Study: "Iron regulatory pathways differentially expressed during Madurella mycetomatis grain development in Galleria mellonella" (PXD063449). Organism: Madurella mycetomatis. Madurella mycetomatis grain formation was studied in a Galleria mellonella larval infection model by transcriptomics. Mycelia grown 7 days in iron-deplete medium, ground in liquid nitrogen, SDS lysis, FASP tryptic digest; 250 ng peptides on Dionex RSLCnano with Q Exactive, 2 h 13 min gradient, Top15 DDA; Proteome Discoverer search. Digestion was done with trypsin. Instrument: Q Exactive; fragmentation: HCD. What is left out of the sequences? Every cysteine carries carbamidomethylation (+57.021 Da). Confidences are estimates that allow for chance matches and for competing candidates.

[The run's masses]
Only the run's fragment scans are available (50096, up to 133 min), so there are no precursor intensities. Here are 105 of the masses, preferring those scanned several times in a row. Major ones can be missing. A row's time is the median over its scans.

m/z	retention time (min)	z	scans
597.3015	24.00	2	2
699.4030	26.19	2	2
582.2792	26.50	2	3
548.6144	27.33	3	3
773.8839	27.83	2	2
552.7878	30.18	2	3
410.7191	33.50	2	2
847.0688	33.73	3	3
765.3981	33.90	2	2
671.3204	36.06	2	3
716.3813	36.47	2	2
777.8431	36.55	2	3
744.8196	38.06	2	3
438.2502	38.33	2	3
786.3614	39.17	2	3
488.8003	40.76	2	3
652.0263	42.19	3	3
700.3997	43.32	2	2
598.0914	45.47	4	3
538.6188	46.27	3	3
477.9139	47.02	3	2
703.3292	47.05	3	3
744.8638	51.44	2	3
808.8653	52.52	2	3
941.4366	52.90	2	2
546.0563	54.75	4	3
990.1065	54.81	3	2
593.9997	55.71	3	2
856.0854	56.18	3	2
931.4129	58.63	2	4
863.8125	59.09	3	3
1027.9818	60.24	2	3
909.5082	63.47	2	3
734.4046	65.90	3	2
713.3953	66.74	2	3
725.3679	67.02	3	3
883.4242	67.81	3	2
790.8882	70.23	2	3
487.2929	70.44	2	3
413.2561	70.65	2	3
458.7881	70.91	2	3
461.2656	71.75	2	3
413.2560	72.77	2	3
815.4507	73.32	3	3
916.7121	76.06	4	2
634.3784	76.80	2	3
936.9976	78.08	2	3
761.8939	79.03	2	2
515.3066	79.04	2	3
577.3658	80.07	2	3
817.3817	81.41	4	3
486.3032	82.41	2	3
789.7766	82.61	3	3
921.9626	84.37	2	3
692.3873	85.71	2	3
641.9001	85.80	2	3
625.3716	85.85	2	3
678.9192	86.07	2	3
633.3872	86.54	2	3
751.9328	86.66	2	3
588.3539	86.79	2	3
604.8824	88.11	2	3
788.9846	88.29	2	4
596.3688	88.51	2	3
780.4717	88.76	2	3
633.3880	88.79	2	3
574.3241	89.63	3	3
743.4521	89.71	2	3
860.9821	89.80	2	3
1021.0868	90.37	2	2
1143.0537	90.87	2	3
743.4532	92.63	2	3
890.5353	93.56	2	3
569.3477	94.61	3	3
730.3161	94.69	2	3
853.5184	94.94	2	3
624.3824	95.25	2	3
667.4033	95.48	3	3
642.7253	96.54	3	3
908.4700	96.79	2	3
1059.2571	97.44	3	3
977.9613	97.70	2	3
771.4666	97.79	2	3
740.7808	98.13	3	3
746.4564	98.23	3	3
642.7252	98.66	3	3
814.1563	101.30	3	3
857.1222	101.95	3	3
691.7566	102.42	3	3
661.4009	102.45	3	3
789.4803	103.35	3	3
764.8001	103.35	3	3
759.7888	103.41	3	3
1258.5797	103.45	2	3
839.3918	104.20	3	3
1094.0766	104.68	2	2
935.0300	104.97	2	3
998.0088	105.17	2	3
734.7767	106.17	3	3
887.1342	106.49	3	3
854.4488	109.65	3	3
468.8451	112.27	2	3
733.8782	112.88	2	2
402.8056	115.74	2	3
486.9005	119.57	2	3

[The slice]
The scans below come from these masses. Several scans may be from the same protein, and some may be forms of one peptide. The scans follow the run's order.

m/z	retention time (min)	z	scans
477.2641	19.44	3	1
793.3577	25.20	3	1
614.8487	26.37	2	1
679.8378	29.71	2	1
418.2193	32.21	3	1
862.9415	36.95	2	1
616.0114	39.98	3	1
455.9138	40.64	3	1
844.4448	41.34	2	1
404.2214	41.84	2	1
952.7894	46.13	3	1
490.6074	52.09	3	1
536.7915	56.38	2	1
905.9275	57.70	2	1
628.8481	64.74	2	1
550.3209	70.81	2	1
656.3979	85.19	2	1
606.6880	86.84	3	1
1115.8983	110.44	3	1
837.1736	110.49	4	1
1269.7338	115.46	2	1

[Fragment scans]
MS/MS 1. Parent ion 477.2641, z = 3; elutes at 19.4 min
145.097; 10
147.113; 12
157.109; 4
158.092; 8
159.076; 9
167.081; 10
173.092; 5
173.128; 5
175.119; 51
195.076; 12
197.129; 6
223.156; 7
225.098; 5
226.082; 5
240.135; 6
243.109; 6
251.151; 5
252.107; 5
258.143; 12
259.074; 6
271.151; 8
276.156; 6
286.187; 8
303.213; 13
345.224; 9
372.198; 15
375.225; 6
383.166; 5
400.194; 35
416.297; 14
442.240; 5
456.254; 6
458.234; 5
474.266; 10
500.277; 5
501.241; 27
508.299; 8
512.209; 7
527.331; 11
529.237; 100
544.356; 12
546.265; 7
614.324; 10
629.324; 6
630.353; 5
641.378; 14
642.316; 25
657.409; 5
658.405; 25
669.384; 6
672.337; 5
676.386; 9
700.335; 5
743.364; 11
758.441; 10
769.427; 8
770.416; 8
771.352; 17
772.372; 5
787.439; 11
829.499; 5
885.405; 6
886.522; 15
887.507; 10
Sequences that fit:
1. SAVTGQGATSRPLGK: likely
Annotated peaks: y1 147.113, y6 657.409, y7 758.441, y8 829.499, y9 886.522, b2 159.076, b3 258.143, b8 672.337, b3-H2O 240.135

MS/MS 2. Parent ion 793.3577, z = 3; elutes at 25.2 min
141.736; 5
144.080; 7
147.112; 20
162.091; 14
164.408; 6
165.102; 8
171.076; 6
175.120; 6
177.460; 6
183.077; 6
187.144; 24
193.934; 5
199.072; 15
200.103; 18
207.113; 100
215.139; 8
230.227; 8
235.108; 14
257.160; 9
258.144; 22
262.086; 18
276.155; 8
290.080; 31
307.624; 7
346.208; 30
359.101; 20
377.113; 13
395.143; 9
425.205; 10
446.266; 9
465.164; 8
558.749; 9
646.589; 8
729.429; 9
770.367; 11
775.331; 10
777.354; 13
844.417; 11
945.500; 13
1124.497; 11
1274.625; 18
Sequences that fit:
1. SFCESVEAGHSNQSEAAQIAQK: probable
Annotated peaks: y1 147.112, y3 346.208, y7 729.429, y9 945.500, y12 1274.625, y15 2+ 770.367, b2 235.108, b3 395.143, y2-H2O 257.160, y2-NH3 258.144, a2 207.113, int AQ 200.103, int CE-CO 262.086, int CE 290.080, int CES-H2O 359.101, int CES 377.113

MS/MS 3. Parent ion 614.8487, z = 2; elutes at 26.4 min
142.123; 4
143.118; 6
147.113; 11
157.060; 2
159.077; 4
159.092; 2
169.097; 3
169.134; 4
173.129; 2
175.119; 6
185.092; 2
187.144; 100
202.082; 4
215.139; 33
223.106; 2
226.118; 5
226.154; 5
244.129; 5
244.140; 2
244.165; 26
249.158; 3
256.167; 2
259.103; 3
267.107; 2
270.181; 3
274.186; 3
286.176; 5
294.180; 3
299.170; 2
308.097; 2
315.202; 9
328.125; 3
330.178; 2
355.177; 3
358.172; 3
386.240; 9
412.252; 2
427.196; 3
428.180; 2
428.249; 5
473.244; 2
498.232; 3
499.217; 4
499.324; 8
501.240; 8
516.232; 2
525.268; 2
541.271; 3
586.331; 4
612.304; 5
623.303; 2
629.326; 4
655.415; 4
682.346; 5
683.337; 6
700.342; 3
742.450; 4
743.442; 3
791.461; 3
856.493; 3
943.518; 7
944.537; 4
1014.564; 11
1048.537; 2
Sequences that fit:
1. TLASNSGVIAAPK: confident
Annotated peaks: y1 147.113, y2 244.165, y3 315.202, y4 386.240, y5 499.324, y7 655.415, y8 742.450, y9 856.493, y10 943.518, y11 1014.564, b2 215.139, b3 286.176, y2-H2O 226.154, a2 187.144, int AS 159.077, int AP 169.097, int SN 202.082, int SGV-H2O 226.118, int SGV 244.129, int IAA 256.167, int NSG 259.103, int GVI 270.181, int NSGV 358.172

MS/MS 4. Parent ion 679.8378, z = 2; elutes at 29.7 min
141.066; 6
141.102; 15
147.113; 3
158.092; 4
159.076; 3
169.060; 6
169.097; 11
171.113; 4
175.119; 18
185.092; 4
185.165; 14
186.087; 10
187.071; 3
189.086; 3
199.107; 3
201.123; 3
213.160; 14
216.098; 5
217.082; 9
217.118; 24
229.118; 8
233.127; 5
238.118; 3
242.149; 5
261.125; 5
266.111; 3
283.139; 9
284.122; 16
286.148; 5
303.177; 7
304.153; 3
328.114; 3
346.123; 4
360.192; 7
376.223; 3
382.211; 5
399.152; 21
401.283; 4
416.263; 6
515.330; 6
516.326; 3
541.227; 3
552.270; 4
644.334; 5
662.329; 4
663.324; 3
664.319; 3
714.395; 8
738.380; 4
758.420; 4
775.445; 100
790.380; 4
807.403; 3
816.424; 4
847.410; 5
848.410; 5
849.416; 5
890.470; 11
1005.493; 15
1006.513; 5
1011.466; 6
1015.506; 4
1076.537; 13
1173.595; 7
Sequences that fit:
1. ANPADDPYVIQR: confident
Annotated peaks: y1 175.119, y2 303.177, y3 416.263, y4 515.330, y6 775.445, y7 890.470, y8 1005.493, y9 1076.537, y10 1173.595, b2 186.087, b3 283.139, y2-NH3 286.148, y6-NH3 758.420, b2-NH3 169.060, b3-NH3 266.111, a2 158.092, int PA-CO 141.102, int AD-CO 159.076, int PA 169.097, int VI-CO 185.165, int AD 187.071, int VI 213.160, int PY-CO 233.127, int IQ 242.149, int PY 261.125, int PAD 284.122, int DDP 328.114, int PYV 360.192, int YVI 376.223, int PADD 399.152

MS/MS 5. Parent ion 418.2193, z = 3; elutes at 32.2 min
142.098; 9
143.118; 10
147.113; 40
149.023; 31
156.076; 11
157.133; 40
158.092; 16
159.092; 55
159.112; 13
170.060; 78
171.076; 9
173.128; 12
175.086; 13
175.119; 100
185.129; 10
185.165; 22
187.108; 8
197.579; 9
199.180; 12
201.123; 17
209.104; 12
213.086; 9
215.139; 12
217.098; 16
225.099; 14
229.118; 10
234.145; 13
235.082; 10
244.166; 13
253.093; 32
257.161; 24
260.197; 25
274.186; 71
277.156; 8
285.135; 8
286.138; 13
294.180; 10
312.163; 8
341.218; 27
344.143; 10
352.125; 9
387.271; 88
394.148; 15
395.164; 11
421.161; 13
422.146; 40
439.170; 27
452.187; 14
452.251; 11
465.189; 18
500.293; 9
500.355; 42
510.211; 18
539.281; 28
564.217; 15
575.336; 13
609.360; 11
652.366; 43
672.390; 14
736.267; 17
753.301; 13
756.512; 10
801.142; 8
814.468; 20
Sequences that fit:
1. WDHAAGDLIVR: confident
Annotated peaks: y1 175.119, y2 274.186, y3 387.271, y4 500.355, y8 814.468, b3 439.170, b4 510.211, b7 753.301, y1-NH3 158.092, y2-NH3 257.161, b3-H2O 421.161, int GDL 286.138, int DHAA 395.164, immonium W 159.092

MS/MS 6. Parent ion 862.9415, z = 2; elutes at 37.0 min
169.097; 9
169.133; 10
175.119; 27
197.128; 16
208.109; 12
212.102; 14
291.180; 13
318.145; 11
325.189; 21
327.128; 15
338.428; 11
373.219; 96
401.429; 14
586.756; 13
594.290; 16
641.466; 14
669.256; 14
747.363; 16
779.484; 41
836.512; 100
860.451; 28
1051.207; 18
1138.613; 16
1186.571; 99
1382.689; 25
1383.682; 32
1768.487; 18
Sequences that fit:
1. LTQPVPGGDLTASDPTR: probable
Annotated peaks: y1 175.119, y3 373.219, y7 747.363, y8 860.451, y12 1186.571, y14 1382.689, b2-H2O 197.128, b3-H2O 325.189, int PGG 212.102, int PGGD 327.128, y14 M+1 1383.682

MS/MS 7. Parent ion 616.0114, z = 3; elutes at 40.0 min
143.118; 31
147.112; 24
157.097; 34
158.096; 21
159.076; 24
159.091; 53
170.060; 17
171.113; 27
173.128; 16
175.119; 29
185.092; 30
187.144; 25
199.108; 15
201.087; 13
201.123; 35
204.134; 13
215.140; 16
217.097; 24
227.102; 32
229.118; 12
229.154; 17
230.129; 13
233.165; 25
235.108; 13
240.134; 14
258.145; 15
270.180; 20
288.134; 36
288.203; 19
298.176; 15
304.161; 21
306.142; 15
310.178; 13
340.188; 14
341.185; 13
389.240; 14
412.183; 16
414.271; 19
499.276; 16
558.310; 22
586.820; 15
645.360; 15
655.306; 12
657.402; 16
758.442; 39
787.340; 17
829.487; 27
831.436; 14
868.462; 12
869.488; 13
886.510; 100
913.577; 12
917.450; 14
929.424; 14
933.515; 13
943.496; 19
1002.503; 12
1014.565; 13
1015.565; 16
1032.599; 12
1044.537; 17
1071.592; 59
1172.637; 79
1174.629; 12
Sequences that fit:
1. GVIFSAVTGQGATSRPLGK: confident
Annotated peaks: y1 147.112, y2 204.134, y4 414.271, y6 657.402, y8 829.487, y9 886.510, y10 1014.565, y11 1071.592, y12 1172.637, y12 2+ 586.820, b2 157.097, b3 270.180, y9-NH3 869.488, y10-NH3 2+ 499.276, int SAV-H2O 240.134, int SAV 258.145, int FSA-H2O 288.134, int FSA 306.142, y10 M+1 1015.565

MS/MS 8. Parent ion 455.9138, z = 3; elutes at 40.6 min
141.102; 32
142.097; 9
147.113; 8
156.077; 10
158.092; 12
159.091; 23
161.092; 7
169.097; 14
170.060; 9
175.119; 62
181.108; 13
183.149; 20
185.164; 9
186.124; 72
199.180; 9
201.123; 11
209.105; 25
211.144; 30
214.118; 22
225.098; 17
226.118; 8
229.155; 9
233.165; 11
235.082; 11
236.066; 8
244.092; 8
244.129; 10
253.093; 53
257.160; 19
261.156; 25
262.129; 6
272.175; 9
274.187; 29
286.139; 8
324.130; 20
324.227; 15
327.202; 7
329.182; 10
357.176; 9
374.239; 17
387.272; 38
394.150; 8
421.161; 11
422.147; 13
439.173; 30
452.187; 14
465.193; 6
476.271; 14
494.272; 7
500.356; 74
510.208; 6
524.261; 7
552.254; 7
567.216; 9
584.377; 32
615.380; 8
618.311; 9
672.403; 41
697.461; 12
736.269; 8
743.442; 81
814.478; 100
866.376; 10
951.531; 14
Against scan 5, this peptide measures about 113.08 Da heavier. Shared peaks include that scan's y1, y2, y3, y4 and y8. Moved by the same mass: that scan's b3 to 552.254 (b4 here), b7 to 866.376 (b8 here).
Sequences that fit:
1. IWDHAAGDLIVR: confident
Annotated peaks: y1 175.119, y2 274.187, y3 387.272, y4 500.356, y5 615.380, y6 672.403, y7 743.442, y8 814.478, y9 951.531, y9 2+ 476.271, b4 552.254, b8 866.376, y1-NH3 158.092, y2-NH3 257.160, y11-NH3 2+ 618.311, a2 272.175, a4 524.261, int HA-CO 181.108, int HA 209.105, int DH-CO 225.098, int AGD 244.092, int DH 253.093, int GDL 286.139, int DHA 324.130, int AGDL 357.176, int WDH 439.173, int WDHA 510.208, immonium W 159.091

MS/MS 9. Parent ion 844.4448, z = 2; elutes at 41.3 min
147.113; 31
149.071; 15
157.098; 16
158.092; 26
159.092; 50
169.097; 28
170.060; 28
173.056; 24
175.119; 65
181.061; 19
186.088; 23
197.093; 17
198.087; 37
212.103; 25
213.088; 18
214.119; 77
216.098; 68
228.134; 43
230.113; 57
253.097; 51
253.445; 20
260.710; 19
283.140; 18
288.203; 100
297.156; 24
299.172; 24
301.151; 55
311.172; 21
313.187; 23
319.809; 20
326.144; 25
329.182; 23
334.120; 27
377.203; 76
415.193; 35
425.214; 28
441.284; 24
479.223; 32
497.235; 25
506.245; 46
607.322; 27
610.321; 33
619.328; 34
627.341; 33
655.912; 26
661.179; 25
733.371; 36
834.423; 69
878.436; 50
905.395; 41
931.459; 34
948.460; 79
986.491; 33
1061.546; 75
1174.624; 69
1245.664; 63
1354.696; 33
Sequences that fit:
1. VNTQALINTNLETEK: confident
Annotated peaks: y1 147.113, y3 377.203, y4 506.245, y5 619.328, y6 733.371, y7 834.423, y8 948.460, y9 1061.546, y10 1174.624, y11 1245.664, b2 214.119, b6 627.341, b2-NH3 197.093, b3-H2O 297.156, b4-H2O 425.214, b5-NH3 497.235, b6-NH3 610.321, int TQA-H2O 283.140, int TQA 301.151, int INT-H2O 311.172, int QAL 313.187, int INT 329.182, int NTQA 415.193

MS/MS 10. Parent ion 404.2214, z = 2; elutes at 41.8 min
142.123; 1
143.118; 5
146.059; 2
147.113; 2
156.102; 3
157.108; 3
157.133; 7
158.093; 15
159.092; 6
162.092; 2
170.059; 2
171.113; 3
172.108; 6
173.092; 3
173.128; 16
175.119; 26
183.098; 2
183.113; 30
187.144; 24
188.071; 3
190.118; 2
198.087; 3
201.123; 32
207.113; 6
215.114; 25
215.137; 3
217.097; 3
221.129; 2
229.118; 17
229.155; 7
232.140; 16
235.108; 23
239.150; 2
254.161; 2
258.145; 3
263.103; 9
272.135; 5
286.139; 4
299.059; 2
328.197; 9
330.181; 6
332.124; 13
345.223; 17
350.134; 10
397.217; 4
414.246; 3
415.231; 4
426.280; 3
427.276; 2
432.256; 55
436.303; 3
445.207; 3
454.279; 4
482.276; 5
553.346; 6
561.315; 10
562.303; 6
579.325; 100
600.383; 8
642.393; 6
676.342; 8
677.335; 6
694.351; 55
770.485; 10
Sequences that fit:
1. LDFSIGR: confident
Annotated peaks: y1 175.119, y2 232.140, y3 345.223, y4 432.256, y5 579.325, y6 694.351, b2 229.118, y1-H2O 157.108, y1-NH3 158.093, y2-NH3 215.114, y3-NH3 328.197, y4-H2O 414.246, y4-NH3 415.231, y5-H2O 561.315, y5-NH3 562.303, y6-H2O 676.342, b4-H2O 445.207, a2 201.123, int IG-CO 143.118, int IG 171.113, int FS-CO 207.113, int FS-H2O 217.097, int FS 235.108, int SIG 258.145, int DF 263.103, int DFS-H2O 332.124, int DFS 350.134

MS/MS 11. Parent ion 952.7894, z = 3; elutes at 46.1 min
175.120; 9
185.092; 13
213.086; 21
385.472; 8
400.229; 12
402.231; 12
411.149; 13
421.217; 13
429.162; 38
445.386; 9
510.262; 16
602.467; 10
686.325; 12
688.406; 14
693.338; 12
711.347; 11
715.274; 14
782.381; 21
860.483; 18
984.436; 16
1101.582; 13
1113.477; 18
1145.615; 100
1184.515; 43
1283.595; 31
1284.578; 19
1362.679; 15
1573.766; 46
Sequences that fit:
1. HSTLASNASDEAVPDTDPSTTAGLLTER: probable
Annotated peaks: y1 175.120, y6 688.406, y8 860.483, y11 1145.615, y15 1573.766, b5 510.262, b7 711.347, b8 782.381, b10 984.436, b11 1113.477, b12 1184.515, b13 1283.595, b4-H2O 421.217, b7-H2O 693.338, int PS 185.092, int PD 213.086, int PDTD 429.162

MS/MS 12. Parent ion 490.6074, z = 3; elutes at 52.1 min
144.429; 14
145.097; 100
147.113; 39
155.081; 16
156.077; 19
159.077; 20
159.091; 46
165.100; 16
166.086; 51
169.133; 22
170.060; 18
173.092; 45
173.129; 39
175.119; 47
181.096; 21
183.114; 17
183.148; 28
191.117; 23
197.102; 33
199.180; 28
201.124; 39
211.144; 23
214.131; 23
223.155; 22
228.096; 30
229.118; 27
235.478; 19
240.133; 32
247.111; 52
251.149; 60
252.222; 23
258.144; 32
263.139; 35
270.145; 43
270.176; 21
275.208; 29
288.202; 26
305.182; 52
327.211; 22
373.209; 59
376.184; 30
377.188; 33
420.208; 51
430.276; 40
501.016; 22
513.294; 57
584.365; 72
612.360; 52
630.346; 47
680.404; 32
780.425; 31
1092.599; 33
Sequences that fit:
1. GRIWVIDPIDGTK: confident
Annotated peaks: y1 147.113, y3 305.182, y4 420.208, y6 630.346, b2 214.131, b3 327.211, b4 513.294, b5 612.360, y5-H2O 2+ 258.144, b2-NH3 197.102, a5 584.365, immonium W 159.091

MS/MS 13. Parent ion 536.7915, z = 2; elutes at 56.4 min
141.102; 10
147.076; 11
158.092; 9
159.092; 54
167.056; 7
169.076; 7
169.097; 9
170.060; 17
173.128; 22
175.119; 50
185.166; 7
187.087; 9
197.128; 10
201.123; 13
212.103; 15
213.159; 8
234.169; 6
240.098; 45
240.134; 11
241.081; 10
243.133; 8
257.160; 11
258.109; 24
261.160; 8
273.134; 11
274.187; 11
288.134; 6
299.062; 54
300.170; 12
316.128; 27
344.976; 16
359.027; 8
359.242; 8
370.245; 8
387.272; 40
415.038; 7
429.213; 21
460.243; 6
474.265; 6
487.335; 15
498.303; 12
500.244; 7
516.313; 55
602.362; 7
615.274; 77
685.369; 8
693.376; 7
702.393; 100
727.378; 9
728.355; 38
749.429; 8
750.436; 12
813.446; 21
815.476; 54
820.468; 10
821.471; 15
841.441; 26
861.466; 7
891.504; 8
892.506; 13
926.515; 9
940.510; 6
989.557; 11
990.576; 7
Sequences that fit:
1. EQIWELVR: confident
Annotated peaks: y1 175.119, y2 274.187, y3 387.272, y4 516.313, y5 702.393, y6 815.476, b2 258.109, y1-NH3 158.092, y2-NH3 257.160, y3-NH3 370.245, y4-H2O 498.303, y5-NH3 685.369, y7-NH3 926.515, b2-H2O 240.098, b2-NH3 241.081, int LV-CO 185.166, int LV 213.159, int EL 243.133, int WE-CO 288.134, int IW 300.170, int WE 316.128, int IWE 429.213, immonium W 159.092

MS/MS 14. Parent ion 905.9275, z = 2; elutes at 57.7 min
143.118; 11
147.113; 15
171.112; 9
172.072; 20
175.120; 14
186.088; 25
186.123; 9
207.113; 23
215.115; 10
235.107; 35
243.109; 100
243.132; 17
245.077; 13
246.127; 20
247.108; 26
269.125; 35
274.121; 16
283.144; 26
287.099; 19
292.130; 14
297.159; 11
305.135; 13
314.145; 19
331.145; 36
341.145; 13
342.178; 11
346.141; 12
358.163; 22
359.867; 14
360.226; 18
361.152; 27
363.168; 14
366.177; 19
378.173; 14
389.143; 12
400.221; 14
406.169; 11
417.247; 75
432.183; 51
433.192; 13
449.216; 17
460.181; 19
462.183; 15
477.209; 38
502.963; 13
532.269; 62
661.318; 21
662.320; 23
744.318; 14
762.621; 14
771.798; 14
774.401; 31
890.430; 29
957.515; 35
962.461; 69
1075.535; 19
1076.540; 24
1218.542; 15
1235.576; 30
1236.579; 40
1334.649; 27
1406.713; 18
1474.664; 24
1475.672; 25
Sequences that fit:
1. GGQYAVCLGMLEDGNVK: confident
Annotated peaks: y1 147.113, y3 360.226, y4 417.247, y5 532.269, y6 661.318, y7 774.401, y9 962.461, y10 1075.535, y11 1235.576, y12 1334.649, b3 243.109, b4 406.169, b5 477.209, y4-NH3 400.221, y11-NH3 1218.542, b4-NH3 389.143, b5-NH3 460.181, a3 215.115, a5 449.216, int DGN 287.099, int AVC 331.145, int LED 358.163, int QYA 363.168, int CLGM 462.183, y10 M+1 1076.540, y11 M+1 1236.579

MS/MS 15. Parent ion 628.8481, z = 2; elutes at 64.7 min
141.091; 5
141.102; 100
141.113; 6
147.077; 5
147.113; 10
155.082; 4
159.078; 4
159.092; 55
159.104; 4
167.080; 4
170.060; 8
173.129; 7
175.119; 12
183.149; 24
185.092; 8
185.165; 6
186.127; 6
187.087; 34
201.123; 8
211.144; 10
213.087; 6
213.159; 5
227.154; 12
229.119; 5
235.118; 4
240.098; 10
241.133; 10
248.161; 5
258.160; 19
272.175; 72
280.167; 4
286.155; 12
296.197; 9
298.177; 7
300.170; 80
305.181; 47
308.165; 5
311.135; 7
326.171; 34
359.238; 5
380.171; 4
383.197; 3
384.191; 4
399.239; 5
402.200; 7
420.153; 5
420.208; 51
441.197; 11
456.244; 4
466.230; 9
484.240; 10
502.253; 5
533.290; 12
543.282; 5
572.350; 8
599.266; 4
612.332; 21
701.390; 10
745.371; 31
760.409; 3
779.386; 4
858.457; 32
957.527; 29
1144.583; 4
Compared with scan 12, this peptide measures about 213.12 Da lighter. Shared peaks include that scan's y1, y3 and y4. Shifted by that mass: that scan's b4 to 300.170 (b2 here), b5 to 399.239 (b3 here).
Sequences that fit:
1. IWVIDPIDGTK: confident
Annotated peaks: y1 147.113, y2 248.161, y3 305.181, y4 420.208, y5 533.290, y7 745.371, y8 858.457, y9 957.527, b2 300.170, b3 399.239, y4-H2O 402.200, y6-H2O 612.332, a2 272.175, int GT 159.078, int PI-CO 183.149, int DP-CO 185.092, int VI-CO 185.165, int ID-CO 201.123, int PI 211.144, int DP 213.087, int VI 213.159, int ID 229.119, int WV-CO 258.160, int WV 286.155, int IDP 326.171, int DPID 441.197, int PIDGT 484.240, immonium W 159.092

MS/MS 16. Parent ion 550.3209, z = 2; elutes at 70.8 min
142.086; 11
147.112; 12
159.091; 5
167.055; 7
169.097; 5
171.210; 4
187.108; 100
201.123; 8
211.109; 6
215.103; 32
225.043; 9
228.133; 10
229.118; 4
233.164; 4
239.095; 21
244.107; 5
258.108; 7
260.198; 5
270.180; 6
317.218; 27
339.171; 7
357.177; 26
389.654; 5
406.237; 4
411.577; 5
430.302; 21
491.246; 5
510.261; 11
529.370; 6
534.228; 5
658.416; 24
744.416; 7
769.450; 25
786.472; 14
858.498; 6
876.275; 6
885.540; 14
Sequences that fit:
1. DVVQEVLGLK: confident
Annotated peaks: y1 147.112, y2 260.198, y3 317.218, y4 430.302, y5 529.370, y6 658.416, y7 786.472, y8 885.540, b2 215.103, y7-NH3 769.450, a2 187.108, int EV-CO 201.123, int EV-H2O 211.109, int VQ 228.133, int EV 229.118, int QE 258.108, int VLG 270.180, int VQE 357.177

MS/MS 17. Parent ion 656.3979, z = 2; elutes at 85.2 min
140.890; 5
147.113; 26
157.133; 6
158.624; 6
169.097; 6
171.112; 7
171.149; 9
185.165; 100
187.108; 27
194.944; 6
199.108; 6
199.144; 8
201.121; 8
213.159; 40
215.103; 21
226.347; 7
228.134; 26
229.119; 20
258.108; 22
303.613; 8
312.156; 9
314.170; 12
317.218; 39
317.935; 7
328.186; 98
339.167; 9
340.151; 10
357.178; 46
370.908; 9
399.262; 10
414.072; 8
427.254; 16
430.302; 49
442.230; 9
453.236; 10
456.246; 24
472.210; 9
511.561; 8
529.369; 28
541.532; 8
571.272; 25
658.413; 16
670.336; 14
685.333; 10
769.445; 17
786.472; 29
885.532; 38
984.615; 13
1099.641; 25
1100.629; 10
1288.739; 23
Relative to scan 16, this peptide measures about 212.15 Da heavier. Recurring here: scan 16's y1, y3, y4, y5, y6, y7 and y8. Shifted by that mass: that scan's b2 to 427.254 (b4 here).
Sequences that fit:
1. VLDVVQEVLGLK: confident
Annotated peaks: y1 147.113, y3 317.218, y4 430.302, y5 529.369, y6 658.413, y7 786.472, y8 885.532, y9 984.615, y10 1099.641, b2 213.159, b3 328.186, b4 427.254, y7-NH3 769.445, a2 185.165, a4 399.262, int LG 171.112, int VV-CO 171.149, int DV-CO 187.108, int VV 199.144, int LD-CO 201.121, int DV 215.103, int VQ 228.134, int LD 229.119, int QE 258.108, int DVV 314.170, int VQE-H2O 339.167, int VQE 357.178, int DVVQ 442.230, int VVQE 456.246

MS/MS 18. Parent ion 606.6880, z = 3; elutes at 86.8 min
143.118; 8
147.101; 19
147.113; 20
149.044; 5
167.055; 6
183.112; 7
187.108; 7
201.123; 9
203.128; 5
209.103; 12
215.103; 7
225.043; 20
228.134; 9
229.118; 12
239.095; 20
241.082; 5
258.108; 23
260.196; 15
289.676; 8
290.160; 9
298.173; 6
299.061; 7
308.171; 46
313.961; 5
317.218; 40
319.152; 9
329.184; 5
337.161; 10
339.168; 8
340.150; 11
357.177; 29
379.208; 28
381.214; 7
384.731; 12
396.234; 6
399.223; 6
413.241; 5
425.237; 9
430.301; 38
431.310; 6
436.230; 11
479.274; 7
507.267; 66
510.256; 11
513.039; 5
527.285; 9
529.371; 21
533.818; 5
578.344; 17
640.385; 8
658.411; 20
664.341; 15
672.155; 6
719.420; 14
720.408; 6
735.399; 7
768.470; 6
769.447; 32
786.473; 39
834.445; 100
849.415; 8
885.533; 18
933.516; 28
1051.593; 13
Relative to scan 17, this peptide measures about 506.26 Da heavier. Recurring here: that scan's y1, y3, y4, y5, y6, y7 and y8. Shifted by that mass: scan 17's b2 to 719.420 (b7 here), b3 to 834.445 (b8 here), b4 to 933.516 (b9 here).
Sequences that fit:
1. AVHAQVLDVVQEVLGLK: confident
Annotated peaks: y1 147.113, y2 260.196, y3 317.218, y4 430.301, y5 529.371, y6 658.411, y7 786.473, y8 885.533, b3 308.171, b4 379.208, b5 507.267, b7 719.420, b8 834.445, b9 933.516, y7-NH3 769.447, y7-H2O 2+ 384.731, b3-H2O 290.160, a2 143.118, a5 479.274, int DV-CO 187.108, int LD-CO 201.123, int HA 209.103, int DV 215.103, int QV 228.134, int LD 229.118, int QE 258.108, int HAQ 337.161, int VQE-H2O 339.168, int VQE 357.177, int EVLG 399.223, int VHAQ 436.230

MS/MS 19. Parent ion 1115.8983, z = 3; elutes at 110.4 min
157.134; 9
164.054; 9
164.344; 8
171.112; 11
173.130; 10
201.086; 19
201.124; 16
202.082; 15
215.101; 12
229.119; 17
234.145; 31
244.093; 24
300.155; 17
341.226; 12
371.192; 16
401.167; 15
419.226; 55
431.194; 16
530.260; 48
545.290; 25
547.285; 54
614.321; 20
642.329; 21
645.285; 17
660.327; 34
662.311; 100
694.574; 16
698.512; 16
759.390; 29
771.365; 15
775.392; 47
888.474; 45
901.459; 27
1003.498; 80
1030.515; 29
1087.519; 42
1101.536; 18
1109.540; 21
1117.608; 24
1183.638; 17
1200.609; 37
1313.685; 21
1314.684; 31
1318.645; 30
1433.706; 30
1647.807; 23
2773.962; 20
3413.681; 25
Sequences that fit:
1. STKLDDVAAEGLLGGSIADVDAMLDLLDQGQSK: confident
Annotated peaks: y2 234.145, y4 419.226, y5 547.285, y6 662.311, y7 775.392, y8 888.474, y9 1003.498, y12 1318.645, y13 1433.706, y15 1647.807, b5 545.290, b6 660.327, b7 759.390, b9 901.459, b10 1030.515, b11 1087.519, b12 1200.609, b13 1313.685, y5-NH3 530.260, y6-NH3 645.285, b3-NH3 300.155, b7-H2O 2+ 371.192, int VA 171.112, int SI-CO 173.130, int AE 201.086, int SI 201.124, int GGS 202.082, int DV 215.101, int LD 229.119, int DQ 244.093, int DDVA 401.167, int DAML 431.194, b13 M+1 1314.684

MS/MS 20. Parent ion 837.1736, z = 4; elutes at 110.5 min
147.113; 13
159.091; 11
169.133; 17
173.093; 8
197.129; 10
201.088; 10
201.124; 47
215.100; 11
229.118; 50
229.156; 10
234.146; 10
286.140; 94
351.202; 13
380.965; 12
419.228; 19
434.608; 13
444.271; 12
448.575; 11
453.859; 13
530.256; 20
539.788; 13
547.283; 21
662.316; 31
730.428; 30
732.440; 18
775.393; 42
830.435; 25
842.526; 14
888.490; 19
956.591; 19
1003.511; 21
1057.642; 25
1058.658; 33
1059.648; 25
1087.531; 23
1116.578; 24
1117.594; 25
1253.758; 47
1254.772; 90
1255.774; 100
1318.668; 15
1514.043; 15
The same neutral mass as scan 19, at another charge and at about the same time. The peaks in common include that scan's y2, y4, y5, y6, y7, y8, y9 and y12.
Sequences that fit:
1. STKLDDVAAEGLLGGSIADVDAMLDLLDQGQSK: probable
Annotated peaks: y1 147.113, y2 234.146, y4 419.228, y5 547.283, y6 662.316, y7 775.393, y8 888.490, y9 1003.511, y10 1116.578, y12 1318.668, b8 830.435, b11 1087.531, y3-NH3 2+ 173.093, y5-NH3 530.256, int DVA 286.140

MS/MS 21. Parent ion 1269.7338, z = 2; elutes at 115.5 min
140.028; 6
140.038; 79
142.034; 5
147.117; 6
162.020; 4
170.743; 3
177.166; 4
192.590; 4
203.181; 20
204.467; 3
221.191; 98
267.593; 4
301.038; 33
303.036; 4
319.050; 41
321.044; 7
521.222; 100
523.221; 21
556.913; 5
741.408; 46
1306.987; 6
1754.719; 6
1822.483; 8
Sequences that fit: unidentified

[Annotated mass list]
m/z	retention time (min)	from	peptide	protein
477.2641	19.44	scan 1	SAVTGQGATSRPLGK (uncertain)	3'(2'),5'-bisphosphate nucleotidase (A0A150ATW9), if the peptide is right
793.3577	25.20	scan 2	SFCESVEAGHSNQSEAAQIAQK	3'(2'),5'-bisphosphate nucleotidase (A0A150ATW9)
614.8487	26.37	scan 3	TLASNSGVIAAPK	3'(2'),5'-bisphosphate nucleotidase (A0A150ATW9)
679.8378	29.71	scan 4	ANPADDPYVIQR	Cytoskeletal signaling protein slm1 (A0A150ASU9)
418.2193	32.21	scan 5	WDHAAGDLIVR	3'(2'),5'-bisphosphate nucleotidase (A0A150ATW9)
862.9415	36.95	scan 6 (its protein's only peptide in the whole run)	LTQPVPGGDLTASDPTR	30S ribosomal protein S15 (A0A175VNG7) (rests on one peptide)
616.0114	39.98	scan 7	GVIFSAVTGQGATSRPLGK	3'(2'),5'-bisphosphate nucleotidase (A0A150ATW9)
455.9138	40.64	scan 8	IWDHAAGDLIVR	3'(2'),5'-bisphosphate nucleotidase (A0A150ATW9)
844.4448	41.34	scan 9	VNTQALINTNLETEK	Cytoskeletal signaling protein slm1 (A0A150ASU9)
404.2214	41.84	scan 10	LDFSIGR	3'(2'),5'-bisphosphate nucleotidase (A0A150ATW9)
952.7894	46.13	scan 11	HSTLASNASDEAVPDTDPSTTAGLLTER	Cytoskeletal signaling protein slm1 (A0A150ASU9)
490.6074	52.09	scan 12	GRIWVIDPIDGTK	3'(2'),5'-bisphosphate nucleotidase (A0A150ATW9)
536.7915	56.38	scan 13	EQIWELVR	3'(2'),5'-bisphosphate nucleotidase (A0A150ATW9)
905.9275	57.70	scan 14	GGQYAVCLGMLEDGNVK	3'(2'),5'-bisphosphate nucleotidase (A0A150ATW9)
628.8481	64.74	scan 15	IWVIDPIDGTK	3'(2'),5'-bisphosphate nucleotidase (A0A150ATW9)
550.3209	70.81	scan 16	DVVQEVLGLK	3'(2'),5'-bisphosphate nucleotidase (A0A150ATW9)
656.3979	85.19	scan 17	VLDVVQEVLGLK	3'(2'),5'-bisphosphate nucleotidase (A0A150ATW9)
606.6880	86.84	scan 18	AVHAQVLDVVQEVLGLK	3'(2'),5'-bisphosphate nucleotidase (A0A150ATW9)
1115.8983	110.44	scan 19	STKLDDVAAEGLLGGSIADVDAMLDLLDQGQSK	3'(2'),5'-bisphosphate nucleotidase (A0A150ATW9)
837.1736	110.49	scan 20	STKLDDVAAEGLLGGSIADVDAMLDLLDQGQSK	3'(2'),5'-bisphosphate nucleotidase (A0A150ATW9)
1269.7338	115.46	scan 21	not assigned	-

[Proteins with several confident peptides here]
- Scans 2, 3, 5, 7, 8, 10, 12, 13, 14, 15, 16, 17, 18, 19 and 20: 14 peptides of 3'(2'),5'-bisphosphate nucleotidase (MMYC01_200072, A0A150ATW9). These scans cover residues 84-124, 129-141, 146-162, 194-212, 233-254, 294-305 and 319-355 of its 355 residues. Scan 1 may belong here too.
- Scans 4, 9 and 11: 3 peptides of Cytoskeletal signaling protein slm1 (MMYC01_200019, A0A150ASU9). These scans cover residues 14-41, 103-117 and 180-191 of its 517 residues.